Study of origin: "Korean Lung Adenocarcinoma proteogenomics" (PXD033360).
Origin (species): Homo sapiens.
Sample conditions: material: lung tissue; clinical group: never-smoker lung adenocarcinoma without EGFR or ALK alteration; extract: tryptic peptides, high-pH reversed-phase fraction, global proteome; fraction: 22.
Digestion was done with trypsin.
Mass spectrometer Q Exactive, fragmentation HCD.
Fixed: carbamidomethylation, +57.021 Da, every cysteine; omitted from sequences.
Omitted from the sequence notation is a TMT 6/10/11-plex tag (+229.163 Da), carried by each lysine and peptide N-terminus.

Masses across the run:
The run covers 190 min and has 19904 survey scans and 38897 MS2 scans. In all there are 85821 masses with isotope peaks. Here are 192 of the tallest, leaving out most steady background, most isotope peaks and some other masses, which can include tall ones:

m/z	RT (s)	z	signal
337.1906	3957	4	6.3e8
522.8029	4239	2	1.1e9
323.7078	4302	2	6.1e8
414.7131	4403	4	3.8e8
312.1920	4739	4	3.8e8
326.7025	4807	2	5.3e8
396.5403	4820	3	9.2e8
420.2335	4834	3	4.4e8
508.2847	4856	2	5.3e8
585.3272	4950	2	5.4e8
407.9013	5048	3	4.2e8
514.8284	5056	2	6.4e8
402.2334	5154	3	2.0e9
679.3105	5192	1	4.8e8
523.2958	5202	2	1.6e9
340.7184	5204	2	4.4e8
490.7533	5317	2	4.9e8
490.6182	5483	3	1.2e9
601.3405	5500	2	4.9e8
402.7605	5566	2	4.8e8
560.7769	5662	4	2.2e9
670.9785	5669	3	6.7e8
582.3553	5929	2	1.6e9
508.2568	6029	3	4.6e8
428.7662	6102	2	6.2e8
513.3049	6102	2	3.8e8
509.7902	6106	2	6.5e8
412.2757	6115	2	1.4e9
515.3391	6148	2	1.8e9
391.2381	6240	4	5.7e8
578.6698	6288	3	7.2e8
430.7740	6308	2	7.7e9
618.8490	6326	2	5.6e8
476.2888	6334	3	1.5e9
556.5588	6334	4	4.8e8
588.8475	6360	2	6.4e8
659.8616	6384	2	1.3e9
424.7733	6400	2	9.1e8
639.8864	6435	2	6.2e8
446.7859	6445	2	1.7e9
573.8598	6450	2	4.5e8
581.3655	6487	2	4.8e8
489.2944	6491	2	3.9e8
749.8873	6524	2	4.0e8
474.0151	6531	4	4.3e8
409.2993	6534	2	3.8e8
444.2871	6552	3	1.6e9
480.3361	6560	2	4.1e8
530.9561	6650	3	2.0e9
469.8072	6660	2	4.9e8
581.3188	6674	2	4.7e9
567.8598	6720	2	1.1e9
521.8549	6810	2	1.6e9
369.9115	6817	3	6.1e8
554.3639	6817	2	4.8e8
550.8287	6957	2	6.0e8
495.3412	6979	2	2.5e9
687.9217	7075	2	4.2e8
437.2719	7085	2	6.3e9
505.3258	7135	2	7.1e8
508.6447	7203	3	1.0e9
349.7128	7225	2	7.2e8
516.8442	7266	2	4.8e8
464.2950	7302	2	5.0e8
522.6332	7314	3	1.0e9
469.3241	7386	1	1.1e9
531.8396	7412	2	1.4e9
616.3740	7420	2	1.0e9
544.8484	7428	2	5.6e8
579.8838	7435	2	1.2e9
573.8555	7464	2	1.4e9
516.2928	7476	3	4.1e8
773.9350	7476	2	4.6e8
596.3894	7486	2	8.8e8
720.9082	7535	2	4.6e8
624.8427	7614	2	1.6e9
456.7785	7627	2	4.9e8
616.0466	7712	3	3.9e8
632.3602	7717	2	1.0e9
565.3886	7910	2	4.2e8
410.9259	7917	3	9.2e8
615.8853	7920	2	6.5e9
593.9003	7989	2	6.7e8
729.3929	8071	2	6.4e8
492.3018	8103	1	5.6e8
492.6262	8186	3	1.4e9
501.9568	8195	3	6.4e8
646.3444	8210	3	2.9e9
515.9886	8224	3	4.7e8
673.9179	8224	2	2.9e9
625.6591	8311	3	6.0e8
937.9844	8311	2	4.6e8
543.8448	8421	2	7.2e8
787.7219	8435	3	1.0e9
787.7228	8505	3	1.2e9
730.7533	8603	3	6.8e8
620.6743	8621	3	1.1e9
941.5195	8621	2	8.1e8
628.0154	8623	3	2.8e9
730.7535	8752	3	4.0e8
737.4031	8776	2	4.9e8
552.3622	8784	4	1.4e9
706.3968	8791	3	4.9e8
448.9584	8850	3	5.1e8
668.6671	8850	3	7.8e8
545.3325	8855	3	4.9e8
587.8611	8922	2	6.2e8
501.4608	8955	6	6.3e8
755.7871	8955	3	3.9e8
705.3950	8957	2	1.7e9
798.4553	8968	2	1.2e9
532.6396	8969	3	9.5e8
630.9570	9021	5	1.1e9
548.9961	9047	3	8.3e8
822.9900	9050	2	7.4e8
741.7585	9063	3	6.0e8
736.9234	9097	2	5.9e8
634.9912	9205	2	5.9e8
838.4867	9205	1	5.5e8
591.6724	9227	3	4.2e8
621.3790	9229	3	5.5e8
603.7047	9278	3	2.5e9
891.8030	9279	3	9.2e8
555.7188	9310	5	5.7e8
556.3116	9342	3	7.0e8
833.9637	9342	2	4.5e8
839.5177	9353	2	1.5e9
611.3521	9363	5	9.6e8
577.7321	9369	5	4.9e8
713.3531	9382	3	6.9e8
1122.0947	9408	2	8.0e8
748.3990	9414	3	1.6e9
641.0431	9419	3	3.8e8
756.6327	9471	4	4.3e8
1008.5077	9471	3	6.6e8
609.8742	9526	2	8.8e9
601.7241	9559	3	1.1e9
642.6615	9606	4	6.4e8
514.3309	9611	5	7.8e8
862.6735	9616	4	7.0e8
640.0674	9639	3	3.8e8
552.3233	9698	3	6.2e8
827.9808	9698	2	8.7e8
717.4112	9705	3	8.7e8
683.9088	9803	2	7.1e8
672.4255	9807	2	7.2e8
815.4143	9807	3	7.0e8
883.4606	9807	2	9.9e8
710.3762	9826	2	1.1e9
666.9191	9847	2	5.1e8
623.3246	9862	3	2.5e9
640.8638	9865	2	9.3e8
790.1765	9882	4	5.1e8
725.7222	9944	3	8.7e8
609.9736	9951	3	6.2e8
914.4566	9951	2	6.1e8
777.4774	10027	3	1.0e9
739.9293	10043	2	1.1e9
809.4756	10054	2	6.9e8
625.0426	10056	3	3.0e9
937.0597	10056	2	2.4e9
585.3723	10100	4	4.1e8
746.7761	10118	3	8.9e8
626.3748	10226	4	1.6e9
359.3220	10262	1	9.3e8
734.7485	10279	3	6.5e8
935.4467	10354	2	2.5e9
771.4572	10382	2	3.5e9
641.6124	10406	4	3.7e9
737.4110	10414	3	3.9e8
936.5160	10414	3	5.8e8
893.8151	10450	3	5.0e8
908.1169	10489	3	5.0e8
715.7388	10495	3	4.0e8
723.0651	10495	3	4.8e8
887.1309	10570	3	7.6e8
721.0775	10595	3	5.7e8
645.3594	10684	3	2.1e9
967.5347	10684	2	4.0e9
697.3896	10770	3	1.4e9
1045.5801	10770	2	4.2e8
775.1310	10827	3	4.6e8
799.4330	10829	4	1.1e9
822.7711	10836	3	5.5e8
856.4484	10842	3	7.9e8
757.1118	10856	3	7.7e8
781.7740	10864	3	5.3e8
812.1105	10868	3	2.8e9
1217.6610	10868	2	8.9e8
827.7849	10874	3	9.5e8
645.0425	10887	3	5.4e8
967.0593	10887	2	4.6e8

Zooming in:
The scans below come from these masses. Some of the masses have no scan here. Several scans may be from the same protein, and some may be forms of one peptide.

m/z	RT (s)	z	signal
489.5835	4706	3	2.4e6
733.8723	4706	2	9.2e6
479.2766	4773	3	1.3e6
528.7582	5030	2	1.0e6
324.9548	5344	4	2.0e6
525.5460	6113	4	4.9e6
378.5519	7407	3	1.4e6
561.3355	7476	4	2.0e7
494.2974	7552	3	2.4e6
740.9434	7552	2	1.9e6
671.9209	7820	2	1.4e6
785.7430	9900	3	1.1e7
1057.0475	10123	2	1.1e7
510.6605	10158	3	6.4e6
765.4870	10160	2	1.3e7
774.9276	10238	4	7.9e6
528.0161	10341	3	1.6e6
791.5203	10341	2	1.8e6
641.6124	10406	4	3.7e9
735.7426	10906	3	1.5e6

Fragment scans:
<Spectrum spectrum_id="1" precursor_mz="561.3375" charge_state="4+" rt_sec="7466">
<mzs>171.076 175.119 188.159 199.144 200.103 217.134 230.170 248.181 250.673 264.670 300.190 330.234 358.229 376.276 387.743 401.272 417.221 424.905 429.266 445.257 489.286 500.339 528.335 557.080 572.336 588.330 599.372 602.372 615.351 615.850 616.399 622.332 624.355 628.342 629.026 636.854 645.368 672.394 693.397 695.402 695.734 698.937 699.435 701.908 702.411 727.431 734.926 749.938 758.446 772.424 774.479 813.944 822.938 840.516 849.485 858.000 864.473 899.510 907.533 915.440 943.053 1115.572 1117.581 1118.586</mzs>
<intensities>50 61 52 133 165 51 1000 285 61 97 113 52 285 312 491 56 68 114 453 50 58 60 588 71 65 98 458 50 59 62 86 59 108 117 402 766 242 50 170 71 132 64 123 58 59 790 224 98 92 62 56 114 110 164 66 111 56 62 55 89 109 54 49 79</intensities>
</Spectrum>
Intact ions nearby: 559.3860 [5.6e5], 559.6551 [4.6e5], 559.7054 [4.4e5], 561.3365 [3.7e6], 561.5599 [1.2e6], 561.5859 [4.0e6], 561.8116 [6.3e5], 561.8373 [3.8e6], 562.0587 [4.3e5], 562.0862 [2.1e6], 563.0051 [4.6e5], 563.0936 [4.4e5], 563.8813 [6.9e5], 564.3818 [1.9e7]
Proposed sequence: QAVAQILPFRDQNRK
Assignment confidence: 0.99
Protein: GDH/6PGL endoplasmic bifunctional protein (H6PD, O95479)
Annotated peaks: 200.103: int. AQ | 230.170: intact tag | 330.234: a_1 | 358.229: b_1 | 376.276: y_1 | 387.743: y_4 2+ | 401.272: a_2 | 429.266: b_2 | 445.257: y_5 2+ | 500.339: a_3 | 528.335: b_3 | 557.080: prec-NH3 4+ | 572.336: y_12 3+ | 588.330: y_7-NH3 2+ | 599.372: b_4 | 636.854: y_8-NH3 2+ | 645.368: y_8 2+ | 693.397: y_9-NH3 2+ | 699.435: a_5 | 701.908: y_9 2+ | 702.411: y_9 2+ 13C | 727.431: b_5 | 734.926: b_11 2+ | 749.938: y_10-NH3 2+ | 758.446: y_10 2+ | 774.479: y_4 | 840.516: b_6 | 849.485: y_12-NH3 2+ | 858.000: y_12 2+ | 907.533: y_13 2+ | 943.053: y_14 2+

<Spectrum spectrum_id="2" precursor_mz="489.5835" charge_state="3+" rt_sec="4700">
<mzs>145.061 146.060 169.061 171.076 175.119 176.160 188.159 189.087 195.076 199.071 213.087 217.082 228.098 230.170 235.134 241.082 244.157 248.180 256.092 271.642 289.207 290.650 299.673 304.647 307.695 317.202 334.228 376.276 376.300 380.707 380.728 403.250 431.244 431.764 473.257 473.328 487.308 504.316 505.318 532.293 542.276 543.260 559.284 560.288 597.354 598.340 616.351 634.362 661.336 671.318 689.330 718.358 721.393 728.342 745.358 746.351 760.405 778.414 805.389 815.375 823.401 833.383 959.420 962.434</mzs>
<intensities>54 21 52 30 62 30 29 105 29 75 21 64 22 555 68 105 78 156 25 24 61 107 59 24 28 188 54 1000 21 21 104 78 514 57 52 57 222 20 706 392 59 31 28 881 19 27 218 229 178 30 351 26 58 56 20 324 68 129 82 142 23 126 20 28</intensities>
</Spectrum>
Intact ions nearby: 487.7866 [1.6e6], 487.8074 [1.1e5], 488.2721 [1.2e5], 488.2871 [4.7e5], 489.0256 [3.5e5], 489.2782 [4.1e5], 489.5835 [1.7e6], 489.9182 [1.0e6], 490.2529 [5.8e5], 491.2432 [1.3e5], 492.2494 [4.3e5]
Proposed sequence: SNEEGSEEK
Assignment confidence: 0.99
Protein: 14-3-3 protein sigma (SFN, P31947)
Annotated peaks: 145.061: int. GS | 189.087: int. SE-CO | 199.071: int. SE-H2O | 217.082: int. SE | 230.170: intact tag | 244.157: y_2-H2O 2+ | 289.207: a_1 | 317.202: b_1 | 376.276: y_1 | 380.707: y_5-H2O 2+ | 403.250: a_2 | 431.244: b_2 | 487.308: y_2-H2O | 505.318: y_2 | 532.293: a_3 | 542.276: b_3-H2O | 543.260: b_3-NH3 | 560.288: b_3 | 616.351: y_3-H2O | 634.362: y_3 | 661.336: a_4 | 671.318: b_4-H2O | 689.330: b_4 | 718.358: a_5 | 721.393: y_4 | 728.342: b_5-H2O | 746.351: b_5 | 760.405: y_5-H2O | 778.414: y_5 | 805.389: a_6 | 815.375: b_6-H2O | 833.383: b_6 | 962.434: b_7

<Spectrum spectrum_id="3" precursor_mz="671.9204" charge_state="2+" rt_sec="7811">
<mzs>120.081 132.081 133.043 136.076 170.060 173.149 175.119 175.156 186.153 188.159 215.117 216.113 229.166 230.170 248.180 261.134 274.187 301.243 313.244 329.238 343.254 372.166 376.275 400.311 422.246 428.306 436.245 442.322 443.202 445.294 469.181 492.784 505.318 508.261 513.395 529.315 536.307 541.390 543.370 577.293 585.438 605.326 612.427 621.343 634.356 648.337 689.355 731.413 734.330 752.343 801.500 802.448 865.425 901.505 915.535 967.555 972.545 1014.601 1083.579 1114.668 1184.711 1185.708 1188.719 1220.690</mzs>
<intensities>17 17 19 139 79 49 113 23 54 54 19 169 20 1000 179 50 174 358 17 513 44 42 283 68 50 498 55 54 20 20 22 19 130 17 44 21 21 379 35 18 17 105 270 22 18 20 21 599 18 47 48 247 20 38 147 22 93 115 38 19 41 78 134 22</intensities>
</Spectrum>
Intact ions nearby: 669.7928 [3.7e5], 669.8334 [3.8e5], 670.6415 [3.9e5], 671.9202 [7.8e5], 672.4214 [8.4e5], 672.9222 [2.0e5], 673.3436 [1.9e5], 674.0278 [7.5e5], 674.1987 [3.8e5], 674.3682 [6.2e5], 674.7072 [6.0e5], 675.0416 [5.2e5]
Proposed sequence: VVLAPEEK
Assignment confidence: 0.99
Protein: Homeobox protein cut-like 1 (CUX1, P39880) (or a close relative)
Annotated peaks: 230.170: intact tag | 301.243: a_1 | 329.238: b_1 | 376.275: y_1 | 400.311: a_2 | 428.306: b_2 | 505.318: y_2 | 513.395: a_3 | 541.390: b_3 | 612.427: b_4 | 634.356: y_3 | 731.413: y_4 | 802.448: y_5 | 915.535: y_6 | 1014.601: y_7

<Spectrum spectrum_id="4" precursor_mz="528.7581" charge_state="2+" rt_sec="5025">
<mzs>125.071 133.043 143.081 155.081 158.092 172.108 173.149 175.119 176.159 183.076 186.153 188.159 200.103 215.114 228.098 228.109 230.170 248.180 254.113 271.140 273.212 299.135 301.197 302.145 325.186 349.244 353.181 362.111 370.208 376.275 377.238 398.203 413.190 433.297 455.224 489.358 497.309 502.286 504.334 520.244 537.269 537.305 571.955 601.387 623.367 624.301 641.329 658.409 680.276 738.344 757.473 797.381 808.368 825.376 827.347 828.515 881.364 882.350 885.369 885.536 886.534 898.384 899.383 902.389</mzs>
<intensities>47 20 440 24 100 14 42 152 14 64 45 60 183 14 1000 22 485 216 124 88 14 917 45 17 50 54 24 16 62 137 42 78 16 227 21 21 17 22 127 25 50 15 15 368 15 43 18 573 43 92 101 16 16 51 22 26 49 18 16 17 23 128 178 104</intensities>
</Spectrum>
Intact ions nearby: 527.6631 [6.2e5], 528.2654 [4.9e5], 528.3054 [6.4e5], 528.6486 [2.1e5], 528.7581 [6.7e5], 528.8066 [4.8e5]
Proposed sequence: FCSNSGR
Assignment confidence: 0.90
Protein: Melanoma inhibitory activity protein 2 (MIA2, Q96PC5)
Annotated peaks: 133.043: imm(C(cam)) | 158.092: y_1-NH3 | 175.119: y_1 | 215.114: y_2-NH3 | 230.170: intact tag | 302.145: y_3-NH3 | 349.244: a_1 | 377.238: b_1 | 520.244: y_5 | 537.269: b_2 | 624.301: b_3 | 680.276: y_6 | 738.344: b_4 | 797.381: a_5 | 825.376: b_5

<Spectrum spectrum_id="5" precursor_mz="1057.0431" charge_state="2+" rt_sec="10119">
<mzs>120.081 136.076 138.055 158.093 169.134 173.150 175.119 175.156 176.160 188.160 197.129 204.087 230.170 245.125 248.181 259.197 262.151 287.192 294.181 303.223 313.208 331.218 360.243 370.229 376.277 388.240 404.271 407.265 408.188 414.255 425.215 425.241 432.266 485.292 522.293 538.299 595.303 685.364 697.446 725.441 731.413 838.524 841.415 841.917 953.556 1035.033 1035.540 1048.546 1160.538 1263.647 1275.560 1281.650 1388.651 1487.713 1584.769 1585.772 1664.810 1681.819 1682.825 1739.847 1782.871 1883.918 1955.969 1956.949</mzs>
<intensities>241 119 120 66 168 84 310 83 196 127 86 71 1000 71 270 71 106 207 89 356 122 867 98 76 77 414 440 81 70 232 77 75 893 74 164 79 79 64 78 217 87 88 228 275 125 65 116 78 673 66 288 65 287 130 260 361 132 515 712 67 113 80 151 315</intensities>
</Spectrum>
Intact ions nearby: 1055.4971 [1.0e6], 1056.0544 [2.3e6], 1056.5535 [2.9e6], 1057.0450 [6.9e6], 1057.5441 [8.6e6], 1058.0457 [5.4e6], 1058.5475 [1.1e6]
Proposed sequence: TTPPVLDSD(-18.01)GSFFLYSR
Assignment confidence: 0.35
Lower-ranked matches: TTPPVLDSDGS(-18.01)FFLYSR (0.30); TTPPVLDS(-18.01)DGSFFLYSR (0.25)
Same sequence; the site is what is uncertain.
Protein: Immunoglobulin heavy constant gamma 4 (IGHG4, P01861)
Annotated peaks for the first candidate: 120.081: imm(F) | 136.076: imm(Y) | 158.093: y_1-NH3 | 169.134: int. PV-CO | 175.119: y_1 | 197.129: int. PV | 230.170: intact tag | 245.125: y_2-NH3 | 262.151: y_2 | 294.181: int. PPV | 303.223: a_1 | 331.218: b_1 | 404.271: a_2 | 407.265: int. PPVL | 408.188: y_3-NH3 | 414.255: b_2-H2O | 425.215: y_3 | 425.241: int. PVLD | 432.266: b_2 | 522.293: int. PPVLD | 538.299: y_4 | 685.364: y_5 | 697.446: a_5 | 725.441: b_5 | 838.524: b_6 | 841.415: y_15 2+ | 841.917: y_15 2+ 13C | 953.556: b_7 | 1160.538: y_10 | 1263.647: b_11-H2O | 1275.560: y_11 | 1281.650: b_11 | 1388.651: y_12 | 1487.713: y_13 | 1584.769: y_14 | 1585.772: y_14 13C | 1664.810: y_15-NH3 | 1681.819: y_15 | 1682.825: y_15 13C | 1782.871: y_16

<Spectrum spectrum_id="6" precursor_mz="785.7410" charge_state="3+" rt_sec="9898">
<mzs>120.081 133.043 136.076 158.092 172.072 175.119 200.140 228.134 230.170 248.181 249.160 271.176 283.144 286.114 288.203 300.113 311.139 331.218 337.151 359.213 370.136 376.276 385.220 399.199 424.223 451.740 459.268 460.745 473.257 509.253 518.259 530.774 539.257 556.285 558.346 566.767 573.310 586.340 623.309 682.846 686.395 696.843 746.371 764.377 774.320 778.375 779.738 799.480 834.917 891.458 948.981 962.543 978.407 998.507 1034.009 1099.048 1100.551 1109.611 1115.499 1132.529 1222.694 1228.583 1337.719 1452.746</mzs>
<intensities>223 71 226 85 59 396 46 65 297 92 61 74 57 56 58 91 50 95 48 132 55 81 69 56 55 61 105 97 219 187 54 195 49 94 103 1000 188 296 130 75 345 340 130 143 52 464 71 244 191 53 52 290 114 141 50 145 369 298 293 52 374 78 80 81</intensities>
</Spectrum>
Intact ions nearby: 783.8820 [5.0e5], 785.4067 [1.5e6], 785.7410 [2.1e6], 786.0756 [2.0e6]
Proposed sequence: EGGLCRDDIFYILNGNIR with an M+1 precursor
Assignment confidence: 0.99
Protein: Interferon-induced protein 44 (IFI44, Q8TCB0)
Annotated peaks: 120.081: imm(F) | 133.043: imm(C(cam)) | 136.076: imm(Y) | 158.092: y_1-NH3 | 172.072: int. NG | 175.119: y_1 | 200.140: int. LN-CO | 228.134: int. LN | 230.170: intact tag | 271.176: y_2-NH3 | 283.144: int. FY-CO | 286.114: int. NGN | 288.203: y_2 | 311.139: int. FY | 331.218: a_1 | 359.213: b_1 | 385.220: y_3-NH3 | 399.199: int. LNGN | 424.223: int. IFY | 451.740: b_6 2+ | 459.268: y_4 | 473.257: b_3 | 509.253: b_7 2+ | 556.285: y_5-NH3 | 558.346: a_4 | 566.767: b_8 2+ | 573.310: y_5 | 586.340: b_4 | 623.309: b_9 2+ | 686.395: y_6 | 696.843: b_10 2+ | 746.371: b_5 | 778.375: b_11 2+ | 779.738: prec-NH3 3+ | 799.480: y_7 | 834.917: b_12 2+ | 891.458: b_13 2+ | 962.543: y_8 | 998.507: y_17 2+ | 1034.009: b_16 2+ | 1109.611: y_9 | 1115.499: b_8-NH3 | 1132.529: b_8 | 1222.694: y_10 | 1228.583: b_9-NH3 | 1337.719: y_11 | 1452.746: y_12

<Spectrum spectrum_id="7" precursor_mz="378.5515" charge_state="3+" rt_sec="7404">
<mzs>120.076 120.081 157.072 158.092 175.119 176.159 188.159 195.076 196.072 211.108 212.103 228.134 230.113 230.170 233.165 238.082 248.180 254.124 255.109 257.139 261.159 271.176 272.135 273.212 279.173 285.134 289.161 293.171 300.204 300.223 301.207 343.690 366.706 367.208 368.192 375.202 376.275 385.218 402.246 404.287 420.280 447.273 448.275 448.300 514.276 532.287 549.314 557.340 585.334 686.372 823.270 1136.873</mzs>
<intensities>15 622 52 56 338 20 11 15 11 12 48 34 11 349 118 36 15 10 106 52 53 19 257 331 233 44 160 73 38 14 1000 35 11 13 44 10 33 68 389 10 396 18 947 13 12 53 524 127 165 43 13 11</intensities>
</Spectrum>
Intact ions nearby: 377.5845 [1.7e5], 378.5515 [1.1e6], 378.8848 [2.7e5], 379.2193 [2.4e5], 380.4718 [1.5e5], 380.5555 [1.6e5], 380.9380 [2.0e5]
Proposed sequence: AFHFLNR
Assignment confidence: 0.99
Protein: Scavenger receptor cysteine-rich domain-containing protein DMBT1 (DMBT1, Q9UGM3)
Annotated peaks: 120.081: imm(F) | 158.092: y_1-NH3 | 175.119: y_1 | 228.134: int. LN | 230.170: intact tag | 233.165: int. FL-CO | 257.139: int. FH-CO | 261.159: int. FL | 272.135: y_2-NH3 | 273.212: a_1 | 285.134: int. FH | 289.161: y_2 | 293.171: b_3 2+ | 301.207: b_1 | 343.690: y_5 2+ | 366.706: b_4 2+ | 375.202: int. FLN | 385.218: y_3-NH3 | 402.246: y_3 | 420.280: a_2 | 448.275: b_2 | 532.287: y_4-NH3 | 549.314: y_4 | 557.340: a_3 | 585.334: b_3 | 686.372: y_5

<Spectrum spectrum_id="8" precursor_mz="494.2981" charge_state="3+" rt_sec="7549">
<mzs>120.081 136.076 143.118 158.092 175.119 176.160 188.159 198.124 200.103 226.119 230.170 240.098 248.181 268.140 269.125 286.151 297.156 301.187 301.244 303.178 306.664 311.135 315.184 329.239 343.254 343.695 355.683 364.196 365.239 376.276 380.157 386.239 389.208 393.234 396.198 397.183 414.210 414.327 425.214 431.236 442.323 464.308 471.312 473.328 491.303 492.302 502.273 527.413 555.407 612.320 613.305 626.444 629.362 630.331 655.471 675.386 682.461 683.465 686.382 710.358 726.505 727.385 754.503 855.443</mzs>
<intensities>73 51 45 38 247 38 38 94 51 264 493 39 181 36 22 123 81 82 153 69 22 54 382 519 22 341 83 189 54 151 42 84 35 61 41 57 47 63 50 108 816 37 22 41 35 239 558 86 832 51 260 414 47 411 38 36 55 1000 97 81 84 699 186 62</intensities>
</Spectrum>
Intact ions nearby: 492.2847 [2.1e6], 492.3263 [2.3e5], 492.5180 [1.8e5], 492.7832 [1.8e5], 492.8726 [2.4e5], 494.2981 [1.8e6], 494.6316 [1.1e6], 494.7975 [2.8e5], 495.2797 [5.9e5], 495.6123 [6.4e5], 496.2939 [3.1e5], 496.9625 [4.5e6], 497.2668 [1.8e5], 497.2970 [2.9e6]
Proposed sequence: VLLAGAPQAQQR
Assignment confidence: 0.99
Protein: Lysyl oxidase homolog 1 (LOXL1, Q08397)
Annotated peaks: 158.092: y_1-NH3 | 175.119: y_1 | 198.124: int. PQ-CO | 200.103: int. QA | 226.119: int. PQ | 230.170: intact tag | 286.151: y_2-NH3 | 297.156: int. APQ | 301.244: a_1 | 303.178: y_2 | 329.239: b_1 | 355.683: y_6-NH3 2+ | 364.196: y_6 2+ | 414.210: y_3-NH3 | 414.327: a_2 | 425.214: int. PQAQ | 431.236: y_3 | 442.323: b_2 | 502.273: y_4 | 527.413: a_3 | 555.407: b_3 | 613.305: y_5-NH3 | 626.444: b_4 | 630.331: y_5 | 655.471: a_5 | 683.465: b_5 | 710.358: y_6-NH3 | 726.505: a_6 | 727.385: y_6 | 754.503: b_6 | 855.443: y_8

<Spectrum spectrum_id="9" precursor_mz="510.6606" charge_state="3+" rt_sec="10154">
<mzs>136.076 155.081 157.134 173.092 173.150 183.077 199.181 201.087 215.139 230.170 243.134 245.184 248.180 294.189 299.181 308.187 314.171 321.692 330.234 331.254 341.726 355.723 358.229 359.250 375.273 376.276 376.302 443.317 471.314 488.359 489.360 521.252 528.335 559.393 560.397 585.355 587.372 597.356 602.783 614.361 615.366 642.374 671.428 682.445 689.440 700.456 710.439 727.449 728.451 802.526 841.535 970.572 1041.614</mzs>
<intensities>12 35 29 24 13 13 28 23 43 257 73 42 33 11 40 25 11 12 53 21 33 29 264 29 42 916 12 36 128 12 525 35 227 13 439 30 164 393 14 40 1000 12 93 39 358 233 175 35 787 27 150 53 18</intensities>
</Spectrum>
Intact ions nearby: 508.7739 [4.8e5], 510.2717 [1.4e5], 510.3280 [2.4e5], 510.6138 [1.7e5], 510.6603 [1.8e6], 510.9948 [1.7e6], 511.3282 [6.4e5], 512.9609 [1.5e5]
Proposed sequence: QLGSLIEALK
Assignment confidence: 0.99
Protein: E3 ubiquitin-protein ligase TRIM38 (TRIM38, O00635)
Annotated peaks: 173.092: int. EA-CO | 183.077: int. EA-H2O | 201.087: int. EA | 215.139: int. IE-CO | 230.170: intact tag | 243.134: int. IE | 245.184: y_2 2+ | 314.171: int. IEA | 330.234: a_1 | 358.229: b_1 | 359.250: y_1-NH3 | 376.276: y_1 | 443.317: a_2 | 471.314: b_2 | 489.360: y_2 | 528.335: b_3 | 560.397: y_3 | 587.372: a_4 | 597.356: b_4-H2O | 615.366: b_4 | 671.428: y_4-H2O | 689.440: y_4 | 700.456: a_5 | 710.439: b_5-H2O | 728.451: b_5 | 802.526: y_5 | 841.535: b_6 | 970.572: b_7 | 1041.614: b_8

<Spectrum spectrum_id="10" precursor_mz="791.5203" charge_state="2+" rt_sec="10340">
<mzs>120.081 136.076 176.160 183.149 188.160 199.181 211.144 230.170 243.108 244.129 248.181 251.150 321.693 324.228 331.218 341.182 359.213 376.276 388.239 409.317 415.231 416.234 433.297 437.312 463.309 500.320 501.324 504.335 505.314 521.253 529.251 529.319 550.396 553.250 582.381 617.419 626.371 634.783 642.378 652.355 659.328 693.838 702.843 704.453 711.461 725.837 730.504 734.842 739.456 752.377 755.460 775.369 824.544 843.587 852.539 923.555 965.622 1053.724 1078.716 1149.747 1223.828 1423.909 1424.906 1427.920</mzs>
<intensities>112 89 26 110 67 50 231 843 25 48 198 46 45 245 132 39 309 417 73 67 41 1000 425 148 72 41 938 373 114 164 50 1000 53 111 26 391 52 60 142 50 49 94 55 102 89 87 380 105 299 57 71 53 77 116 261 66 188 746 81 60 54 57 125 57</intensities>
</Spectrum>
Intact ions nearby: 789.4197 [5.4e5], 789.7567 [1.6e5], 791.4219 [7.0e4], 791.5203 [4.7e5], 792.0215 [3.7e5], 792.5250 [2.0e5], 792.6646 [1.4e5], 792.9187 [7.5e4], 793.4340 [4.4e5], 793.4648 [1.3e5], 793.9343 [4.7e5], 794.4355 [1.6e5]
Proposed sequence: EGIPLIILAGK
Assignment confidence: 0.99
Protein: Iron-responsive element-binding protein 2 (IREB2, P48200)
Annotated peaks: 183.149: int. IP-CO | 211.144: int. IP | 230.170: intact tag | 324.228: int. IPL | 331.218: a_1 | 359.213: b_1 | 376.276: y_1 | 388.239: a_2 | 416.234: b_2 | 433.297: y_2 | 437.312: int. IPLI | 501.324: a_3 | 504.335: y_3 | 529.319: b_3 | 550.396: int. PLIIL | 617.419: y_4 | 626.371: b_4 | 711.461: a_5 | 730.504: y_5 | 739.456: b_5 | 824.544: a_6 | 843.587: y_6 | 852.539: b_6 | 965.622: b_7 | 1053.724: y_8 | 1078.716: b_8 | 1149.747: b_9 | 1223.828: y_10

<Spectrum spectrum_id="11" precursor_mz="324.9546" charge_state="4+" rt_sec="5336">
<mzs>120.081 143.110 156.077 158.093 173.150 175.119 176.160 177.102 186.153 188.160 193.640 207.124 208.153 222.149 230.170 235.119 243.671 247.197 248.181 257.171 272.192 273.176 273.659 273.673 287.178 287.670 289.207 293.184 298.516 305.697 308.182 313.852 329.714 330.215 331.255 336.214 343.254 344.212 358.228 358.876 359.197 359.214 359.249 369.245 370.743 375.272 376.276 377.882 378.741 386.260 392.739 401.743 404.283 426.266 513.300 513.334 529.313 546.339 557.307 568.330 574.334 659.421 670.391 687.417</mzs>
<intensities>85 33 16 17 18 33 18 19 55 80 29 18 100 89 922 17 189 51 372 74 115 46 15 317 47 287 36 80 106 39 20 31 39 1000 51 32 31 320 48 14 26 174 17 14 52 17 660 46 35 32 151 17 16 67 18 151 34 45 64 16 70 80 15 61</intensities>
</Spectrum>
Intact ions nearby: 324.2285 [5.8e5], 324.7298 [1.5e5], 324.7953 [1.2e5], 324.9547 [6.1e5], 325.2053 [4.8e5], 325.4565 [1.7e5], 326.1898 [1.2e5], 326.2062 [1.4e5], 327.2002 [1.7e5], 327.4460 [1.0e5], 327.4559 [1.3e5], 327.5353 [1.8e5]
Proposed sequence: RGMLPHK
Assignment confidence: 0.99
Protein: Large ribosomal subunit protein uL13 (RPL13A, P40429)
Annotated peaks: 193.640: b_1 2+ | 222.149: b_2 2+ | 230.170: intact tag | 257.171: y_2 2+ | 287.670: b_3 2+ | 305.697: y_3 2+ | 344.212: b_4 2+ | 359.249: y_1-NH3 | 376.276: y_1 | 392.739: b_5 2+ | 426.266: b_2-NH3 | 513.334: y_2 | 546.339: a_3 | 557.307: b_3-NH3 | 574.334: b_3 | 659.421: a_4 | 670.391: b_4-NH3 | 687.417: b_4

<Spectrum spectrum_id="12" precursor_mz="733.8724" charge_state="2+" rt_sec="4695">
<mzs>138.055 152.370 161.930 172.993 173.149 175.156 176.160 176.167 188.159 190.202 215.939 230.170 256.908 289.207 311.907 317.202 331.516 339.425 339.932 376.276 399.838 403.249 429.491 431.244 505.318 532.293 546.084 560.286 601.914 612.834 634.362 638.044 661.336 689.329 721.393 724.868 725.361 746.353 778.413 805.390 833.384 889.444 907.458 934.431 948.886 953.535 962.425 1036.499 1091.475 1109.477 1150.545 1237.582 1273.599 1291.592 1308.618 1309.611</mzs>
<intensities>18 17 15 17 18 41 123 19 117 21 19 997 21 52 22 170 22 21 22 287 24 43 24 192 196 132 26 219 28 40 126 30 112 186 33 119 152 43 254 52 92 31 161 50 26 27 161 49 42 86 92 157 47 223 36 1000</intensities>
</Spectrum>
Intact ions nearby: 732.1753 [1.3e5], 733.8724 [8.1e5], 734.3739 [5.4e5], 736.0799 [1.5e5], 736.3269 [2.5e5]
The same neutral mass as scan 2, in a different charge state and at about the same time. The peaks in common include that scan's b_5, b_6, b_7, y_1, y_2, y_3, y_4 and y_5.
Proposed sequence: SNEEGSEEK
Assignment confidence: 0.99
Protein: 14-3-3 protein sigma (SFN, P31947)
Annotated peaks: 230.170: intact tag | 289.207: a_1 | 317.202: b_1 | 376.276: y_1 | 403.249: a_2 | 431.244: b_2 | 505.318: y_2 | 532.293: a_3 | 560.286: b_3 | 634.362: y_3 | 661.336: a_4 | 689.329: b_4 | 721.393: y_4 | 724.868: prec-H2O 2+ | 725.361: prec-NH3 2+ | 746.353: b_5 | 778.413: y_5 | 805.390: a_6 | 833.384: b_6 | 889.444: y_6-H2O | 907.458: y_6 | 934.431: a_7 | 962.425: b_7 | 1036.499: y_7 | 1091.475: b_8 | 1150.545: y_8

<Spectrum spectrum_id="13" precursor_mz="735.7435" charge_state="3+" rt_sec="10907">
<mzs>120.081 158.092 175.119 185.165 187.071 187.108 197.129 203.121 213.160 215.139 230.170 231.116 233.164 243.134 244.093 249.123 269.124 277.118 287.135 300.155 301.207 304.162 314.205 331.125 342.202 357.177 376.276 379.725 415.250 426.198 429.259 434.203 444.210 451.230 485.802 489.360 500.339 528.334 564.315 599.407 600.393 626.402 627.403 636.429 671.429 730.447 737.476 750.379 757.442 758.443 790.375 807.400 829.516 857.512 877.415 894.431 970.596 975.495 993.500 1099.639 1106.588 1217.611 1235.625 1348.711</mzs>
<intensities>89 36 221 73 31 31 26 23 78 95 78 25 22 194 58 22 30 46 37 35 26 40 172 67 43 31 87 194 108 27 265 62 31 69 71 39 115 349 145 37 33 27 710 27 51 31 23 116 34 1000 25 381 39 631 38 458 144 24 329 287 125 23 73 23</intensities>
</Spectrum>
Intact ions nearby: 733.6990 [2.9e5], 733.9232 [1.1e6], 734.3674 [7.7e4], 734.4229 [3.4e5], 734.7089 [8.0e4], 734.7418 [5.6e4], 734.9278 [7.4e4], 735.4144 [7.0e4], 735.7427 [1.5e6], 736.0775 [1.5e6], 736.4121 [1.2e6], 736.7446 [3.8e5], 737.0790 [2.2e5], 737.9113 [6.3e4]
Proposed sequence: ANIVMVLEIVSGGELFER
Assignment confidence: 0.99
Protein: Myosin light chain kinase, smooth muscle (MYLK, Q15746)
Annotated peaks: 120.081: imm(F) | 158.092: y_1-NH3 | 175.119: y_1 | 185.165: int. IV-CO | 187.071: int. GE | 187.108: int. VS | 203.121: int. VM-CO | 213.160: int. IV | 215.139: int. LE-CO | 230.170: intact tag | 231.116: int. VM | 243.134: int. LE | 244.093: int. GGE | 249.123: int. FE-CO | 277.118: int. FE | 287.135: y_2-NH3 | 300.155: int. GEL | 301.207: b_1 | 304.162: y_2 | 331.125: int. SGGE | 342.202: int. VLE | 357.177: int. GGEL | 415.250: b_2 | 434.203: y_3-NH3 | 451.230: y_3 | 500.339: a_3 | 528.334: b_3 | 564.315: y_4 | 599.407: a_4 | 627.403: b_4 | 730.447: a_5 | 750.379: y_6 | 758.443: b_5 | 790.375: y_7-NH3 | 807.400: y_7 | 829.516: a_6 | 857.512: b_6 | 894.431: y_8 | 970.596: b_7 | 975.495: y_9-H2O | 993.500: y_9 | 1099.639: b_8 | 1106.588: y_10 | 1217.611: y_11-H2O | 1235.625: y_11 | 1348.711: y_12

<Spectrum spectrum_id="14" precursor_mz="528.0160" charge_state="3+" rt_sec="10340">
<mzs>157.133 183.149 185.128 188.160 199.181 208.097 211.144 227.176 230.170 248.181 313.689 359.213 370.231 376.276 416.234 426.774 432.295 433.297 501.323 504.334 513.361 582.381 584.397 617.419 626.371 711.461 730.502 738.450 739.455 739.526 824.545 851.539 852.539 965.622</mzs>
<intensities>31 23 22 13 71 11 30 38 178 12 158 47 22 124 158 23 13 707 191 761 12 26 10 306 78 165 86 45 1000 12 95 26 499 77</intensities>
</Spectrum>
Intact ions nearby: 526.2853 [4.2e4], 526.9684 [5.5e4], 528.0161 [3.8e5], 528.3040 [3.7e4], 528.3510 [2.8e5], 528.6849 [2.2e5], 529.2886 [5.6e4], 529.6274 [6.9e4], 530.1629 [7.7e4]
Same neutral mass as scan 10, at another charge and at about the same time. The peaks in common include that scan's b_5, b_6, b_7, y_1, y_2, y_3, y_4 and y_5.
Proposed sequence: EGIPLIILAGK
Assignment confidence: 0.99
Protein: Iron-responsive element-binding protein 2 (IREB2, P48200)
Annotated peaks: 157.133: int. LA-CO | 183.149: int. IP-CO | 185.128: int. LA | 199.181: int. LI-CO | 211.144: int. IP | 227.176: int. LI | 230.170: intact tag | 359.213: b_1 | 376.276: y_1 | 416.234: b_2 | 433.297: y_2 | 501.323: a_3 | 504.334: y_3 | 617.419: y_4 | 626.371: b_4 | 711.461: a_5 | 730.502: y_5 | 739.455: b_5 | 824.545: a_6 | 852.539: b_6 | 965.622: b_7

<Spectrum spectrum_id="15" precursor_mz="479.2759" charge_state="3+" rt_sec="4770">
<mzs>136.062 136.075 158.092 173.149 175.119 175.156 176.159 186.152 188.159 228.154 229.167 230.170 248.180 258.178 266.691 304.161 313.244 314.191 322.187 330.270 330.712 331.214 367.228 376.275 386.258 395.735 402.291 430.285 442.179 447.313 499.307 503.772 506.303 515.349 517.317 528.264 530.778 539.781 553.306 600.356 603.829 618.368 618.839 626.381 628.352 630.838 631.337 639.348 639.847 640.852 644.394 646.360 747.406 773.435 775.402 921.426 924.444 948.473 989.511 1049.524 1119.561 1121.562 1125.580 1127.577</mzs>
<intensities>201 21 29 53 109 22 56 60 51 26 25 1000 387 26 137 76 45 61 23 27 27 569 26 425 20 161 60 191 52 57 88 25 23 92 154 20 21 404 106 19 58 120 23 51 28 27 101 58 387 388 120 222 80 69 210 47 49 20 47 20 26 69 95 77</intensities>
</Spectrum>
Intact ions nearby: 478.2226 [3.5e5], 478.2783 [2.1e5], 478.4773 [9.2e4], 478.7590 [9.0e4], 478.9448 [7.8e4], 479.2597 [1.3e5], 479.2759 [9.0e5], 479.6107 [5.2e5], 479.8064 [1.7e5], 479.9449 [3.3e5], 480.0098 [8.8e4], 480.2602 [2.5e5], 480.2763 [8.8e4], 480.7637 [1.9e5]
Proposed sequence: TVSEEERK
Assignment confidence: 0.99
Protein: Myosin light chain kinase, smooth muscle (MYLK, Q15746)
Annotated peaks: 230.170: intact tag | 258.178: y_2-NH3 2+ | 266.691: y_2 2+ | 331.214: b_1 | 376.275: y_1 | 395.735: y_4 2+ | 402.291: a_2 | 430.285: b_2 | 499.307: b_3-H2O | 503.772: y_6 2+ | 515.349: y_2-NH3 | 517.317: b_3 | 530.778: b_7 2+ | 553.306: y_7 2+ | 618.368: a_4 | 628.352: b_4-H2O | 644.394: y_3-NH3 | 646.360: b_4 | 747.406: a_5 | 773.435: y_4-NH3 | 775.402: b_5 | 989.511: y_6-NH3

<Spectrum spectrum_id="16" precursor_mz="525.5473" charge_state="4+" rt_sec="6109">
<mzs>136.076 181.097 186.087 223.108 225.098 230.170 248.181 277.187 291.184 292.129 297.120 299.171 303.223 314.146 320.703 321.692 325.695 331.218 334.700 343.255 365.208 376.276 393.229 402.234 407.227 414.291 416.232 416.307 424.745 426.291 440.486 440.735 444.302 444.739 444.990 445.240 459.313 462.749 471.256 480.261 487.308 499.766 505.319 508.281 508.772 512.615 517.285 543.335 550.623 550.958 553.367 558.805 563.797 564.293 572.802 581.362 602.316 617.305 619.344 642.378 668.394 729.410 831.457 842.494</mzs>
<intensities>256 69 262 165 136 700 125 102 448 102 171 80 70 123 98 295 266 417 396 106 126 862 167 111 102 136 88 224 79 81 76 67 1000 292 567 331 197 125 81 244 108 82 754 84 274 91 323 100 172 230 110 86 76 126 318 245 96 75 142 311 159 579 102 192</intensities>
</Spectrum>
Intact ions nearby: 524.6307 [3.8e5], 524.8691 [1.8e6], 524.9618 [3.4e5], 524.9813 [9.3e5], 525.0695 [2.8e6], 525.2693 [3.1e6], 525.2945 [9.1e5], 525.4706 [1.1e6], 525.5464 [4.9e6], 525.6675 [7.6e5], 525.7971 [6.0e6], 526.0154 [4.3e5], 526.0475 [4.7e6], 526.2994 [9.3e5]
Proposed sequence: TIHSYQGQIISHEK
Assignment confidence: 0.99
Protein: Melanoma inhibitory activity protein 2 (MIA2, Q96PC5)
Annotated peaks: 136.076: imm(Y) | 186.087: int. QG | 225.098: int. HS | 230.170: intact tag | 291.184: b_3 2+ | 292.129: int. YQ | 299.171: int. GQI | 303.223: a_1 | 314.146: int. QGQ | 321.692: y_3 2+ | 325.695: b_4-H2O 2+ | 331.218: b_1 | 334.700: b_4 2+ | 365.208: y_4 2+ | 376.276: y_1 | 407.227: b_5-H2O 2+ | 416.232: b_5 2+ | 416.307: a_2 | 426.291: b_2-H2O | 444.302: b_2 | 471.256: b_6-H2O 2+ | 480.261: b_6 2+ | 487.308: y_2-H2O | 499.766: b_7-H2O 2+ | 505.319: y_2 | 508.772: b_7 2+ | 553.367: a_3 | 563.797: b_8-H2O 2+ | 564.293: b_8-NH3 2+ | 572.802: b_8 2+ | 581.362: b_3 | 642.378: y_3 | 668.394: b_4 | 729.410: y_4 | 831.457: b_5 | 842.494: y_5

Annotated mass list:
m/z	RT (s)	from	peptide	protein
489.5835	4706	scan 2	SNEEGSEEK	SFN
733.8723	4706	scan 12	SNEEGSEEK	SFN
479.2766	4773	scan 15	TVSEEERK	MYLK
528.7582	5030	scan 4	FCSNSGR	MIA2
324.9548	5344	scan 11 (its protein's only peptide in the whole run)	RGMLPHK	RPL13A (rests on one peptide)
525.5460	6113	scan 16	TIHSYQGQIISHEK	MIA2
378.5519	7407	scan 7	AFHFLNR	DMBT1
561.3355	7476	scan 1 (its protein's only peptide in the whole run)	QAVAQILPFRDQNRK	H6PD (rests on one peptide)
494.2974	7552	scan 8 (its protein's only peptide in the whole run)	VLLAGAPQAQQR	LOXL1 (rests on one peptide)
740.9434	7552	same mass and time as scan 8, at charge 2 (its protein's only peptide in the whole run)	VLLAGAPQAQQR	LOXL1 (rests on one peptide)
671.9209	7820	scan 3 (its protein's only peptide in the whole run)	VVLAPEEK	CUX1 (or a close relative) (rests on one peptide)
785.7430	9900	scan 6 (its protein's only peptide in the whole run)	EGGLCRDDIFYILNGNIR with an M+1 precursor	IFI44 (rests on one peptide)
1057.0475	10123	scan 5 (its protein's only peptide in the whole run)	TTPPVLDSD(-18.01)GSFFLYSR (site uncertain)	IGHG4 (rests on one peptide)
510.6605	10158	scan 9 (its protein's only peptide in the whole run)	QLGSLIEALK	TRIM38 (rests on one peptide)
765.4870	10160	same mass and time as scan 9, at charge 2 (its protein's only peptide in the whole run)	QLGSLIEALK	TRIM38 (rests on one peptide)
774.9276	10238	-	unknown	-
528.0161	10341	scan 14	EGIPLIILAGK	IREB2
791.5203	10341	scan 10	EGIPLIILAGK	IREB2
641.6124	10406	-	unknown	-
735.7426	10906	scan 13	ANIVMVLEIVSGGELFER	MYLK

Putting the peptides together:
- Scans 4 and 16: 2 peptides of Melanoma inhibitory activity protein 2 (MIA2, Q96PC5). These scans cover residues 1053-1066 and 1235-1241 of its 1412 residues.
- Scans 13 and 15: 2 peptides of Myosin light chain kinase, smooth muscle (MYLK, Q15746). These scans cover residues 937-944 and 1532-1549 of its 1914 residues.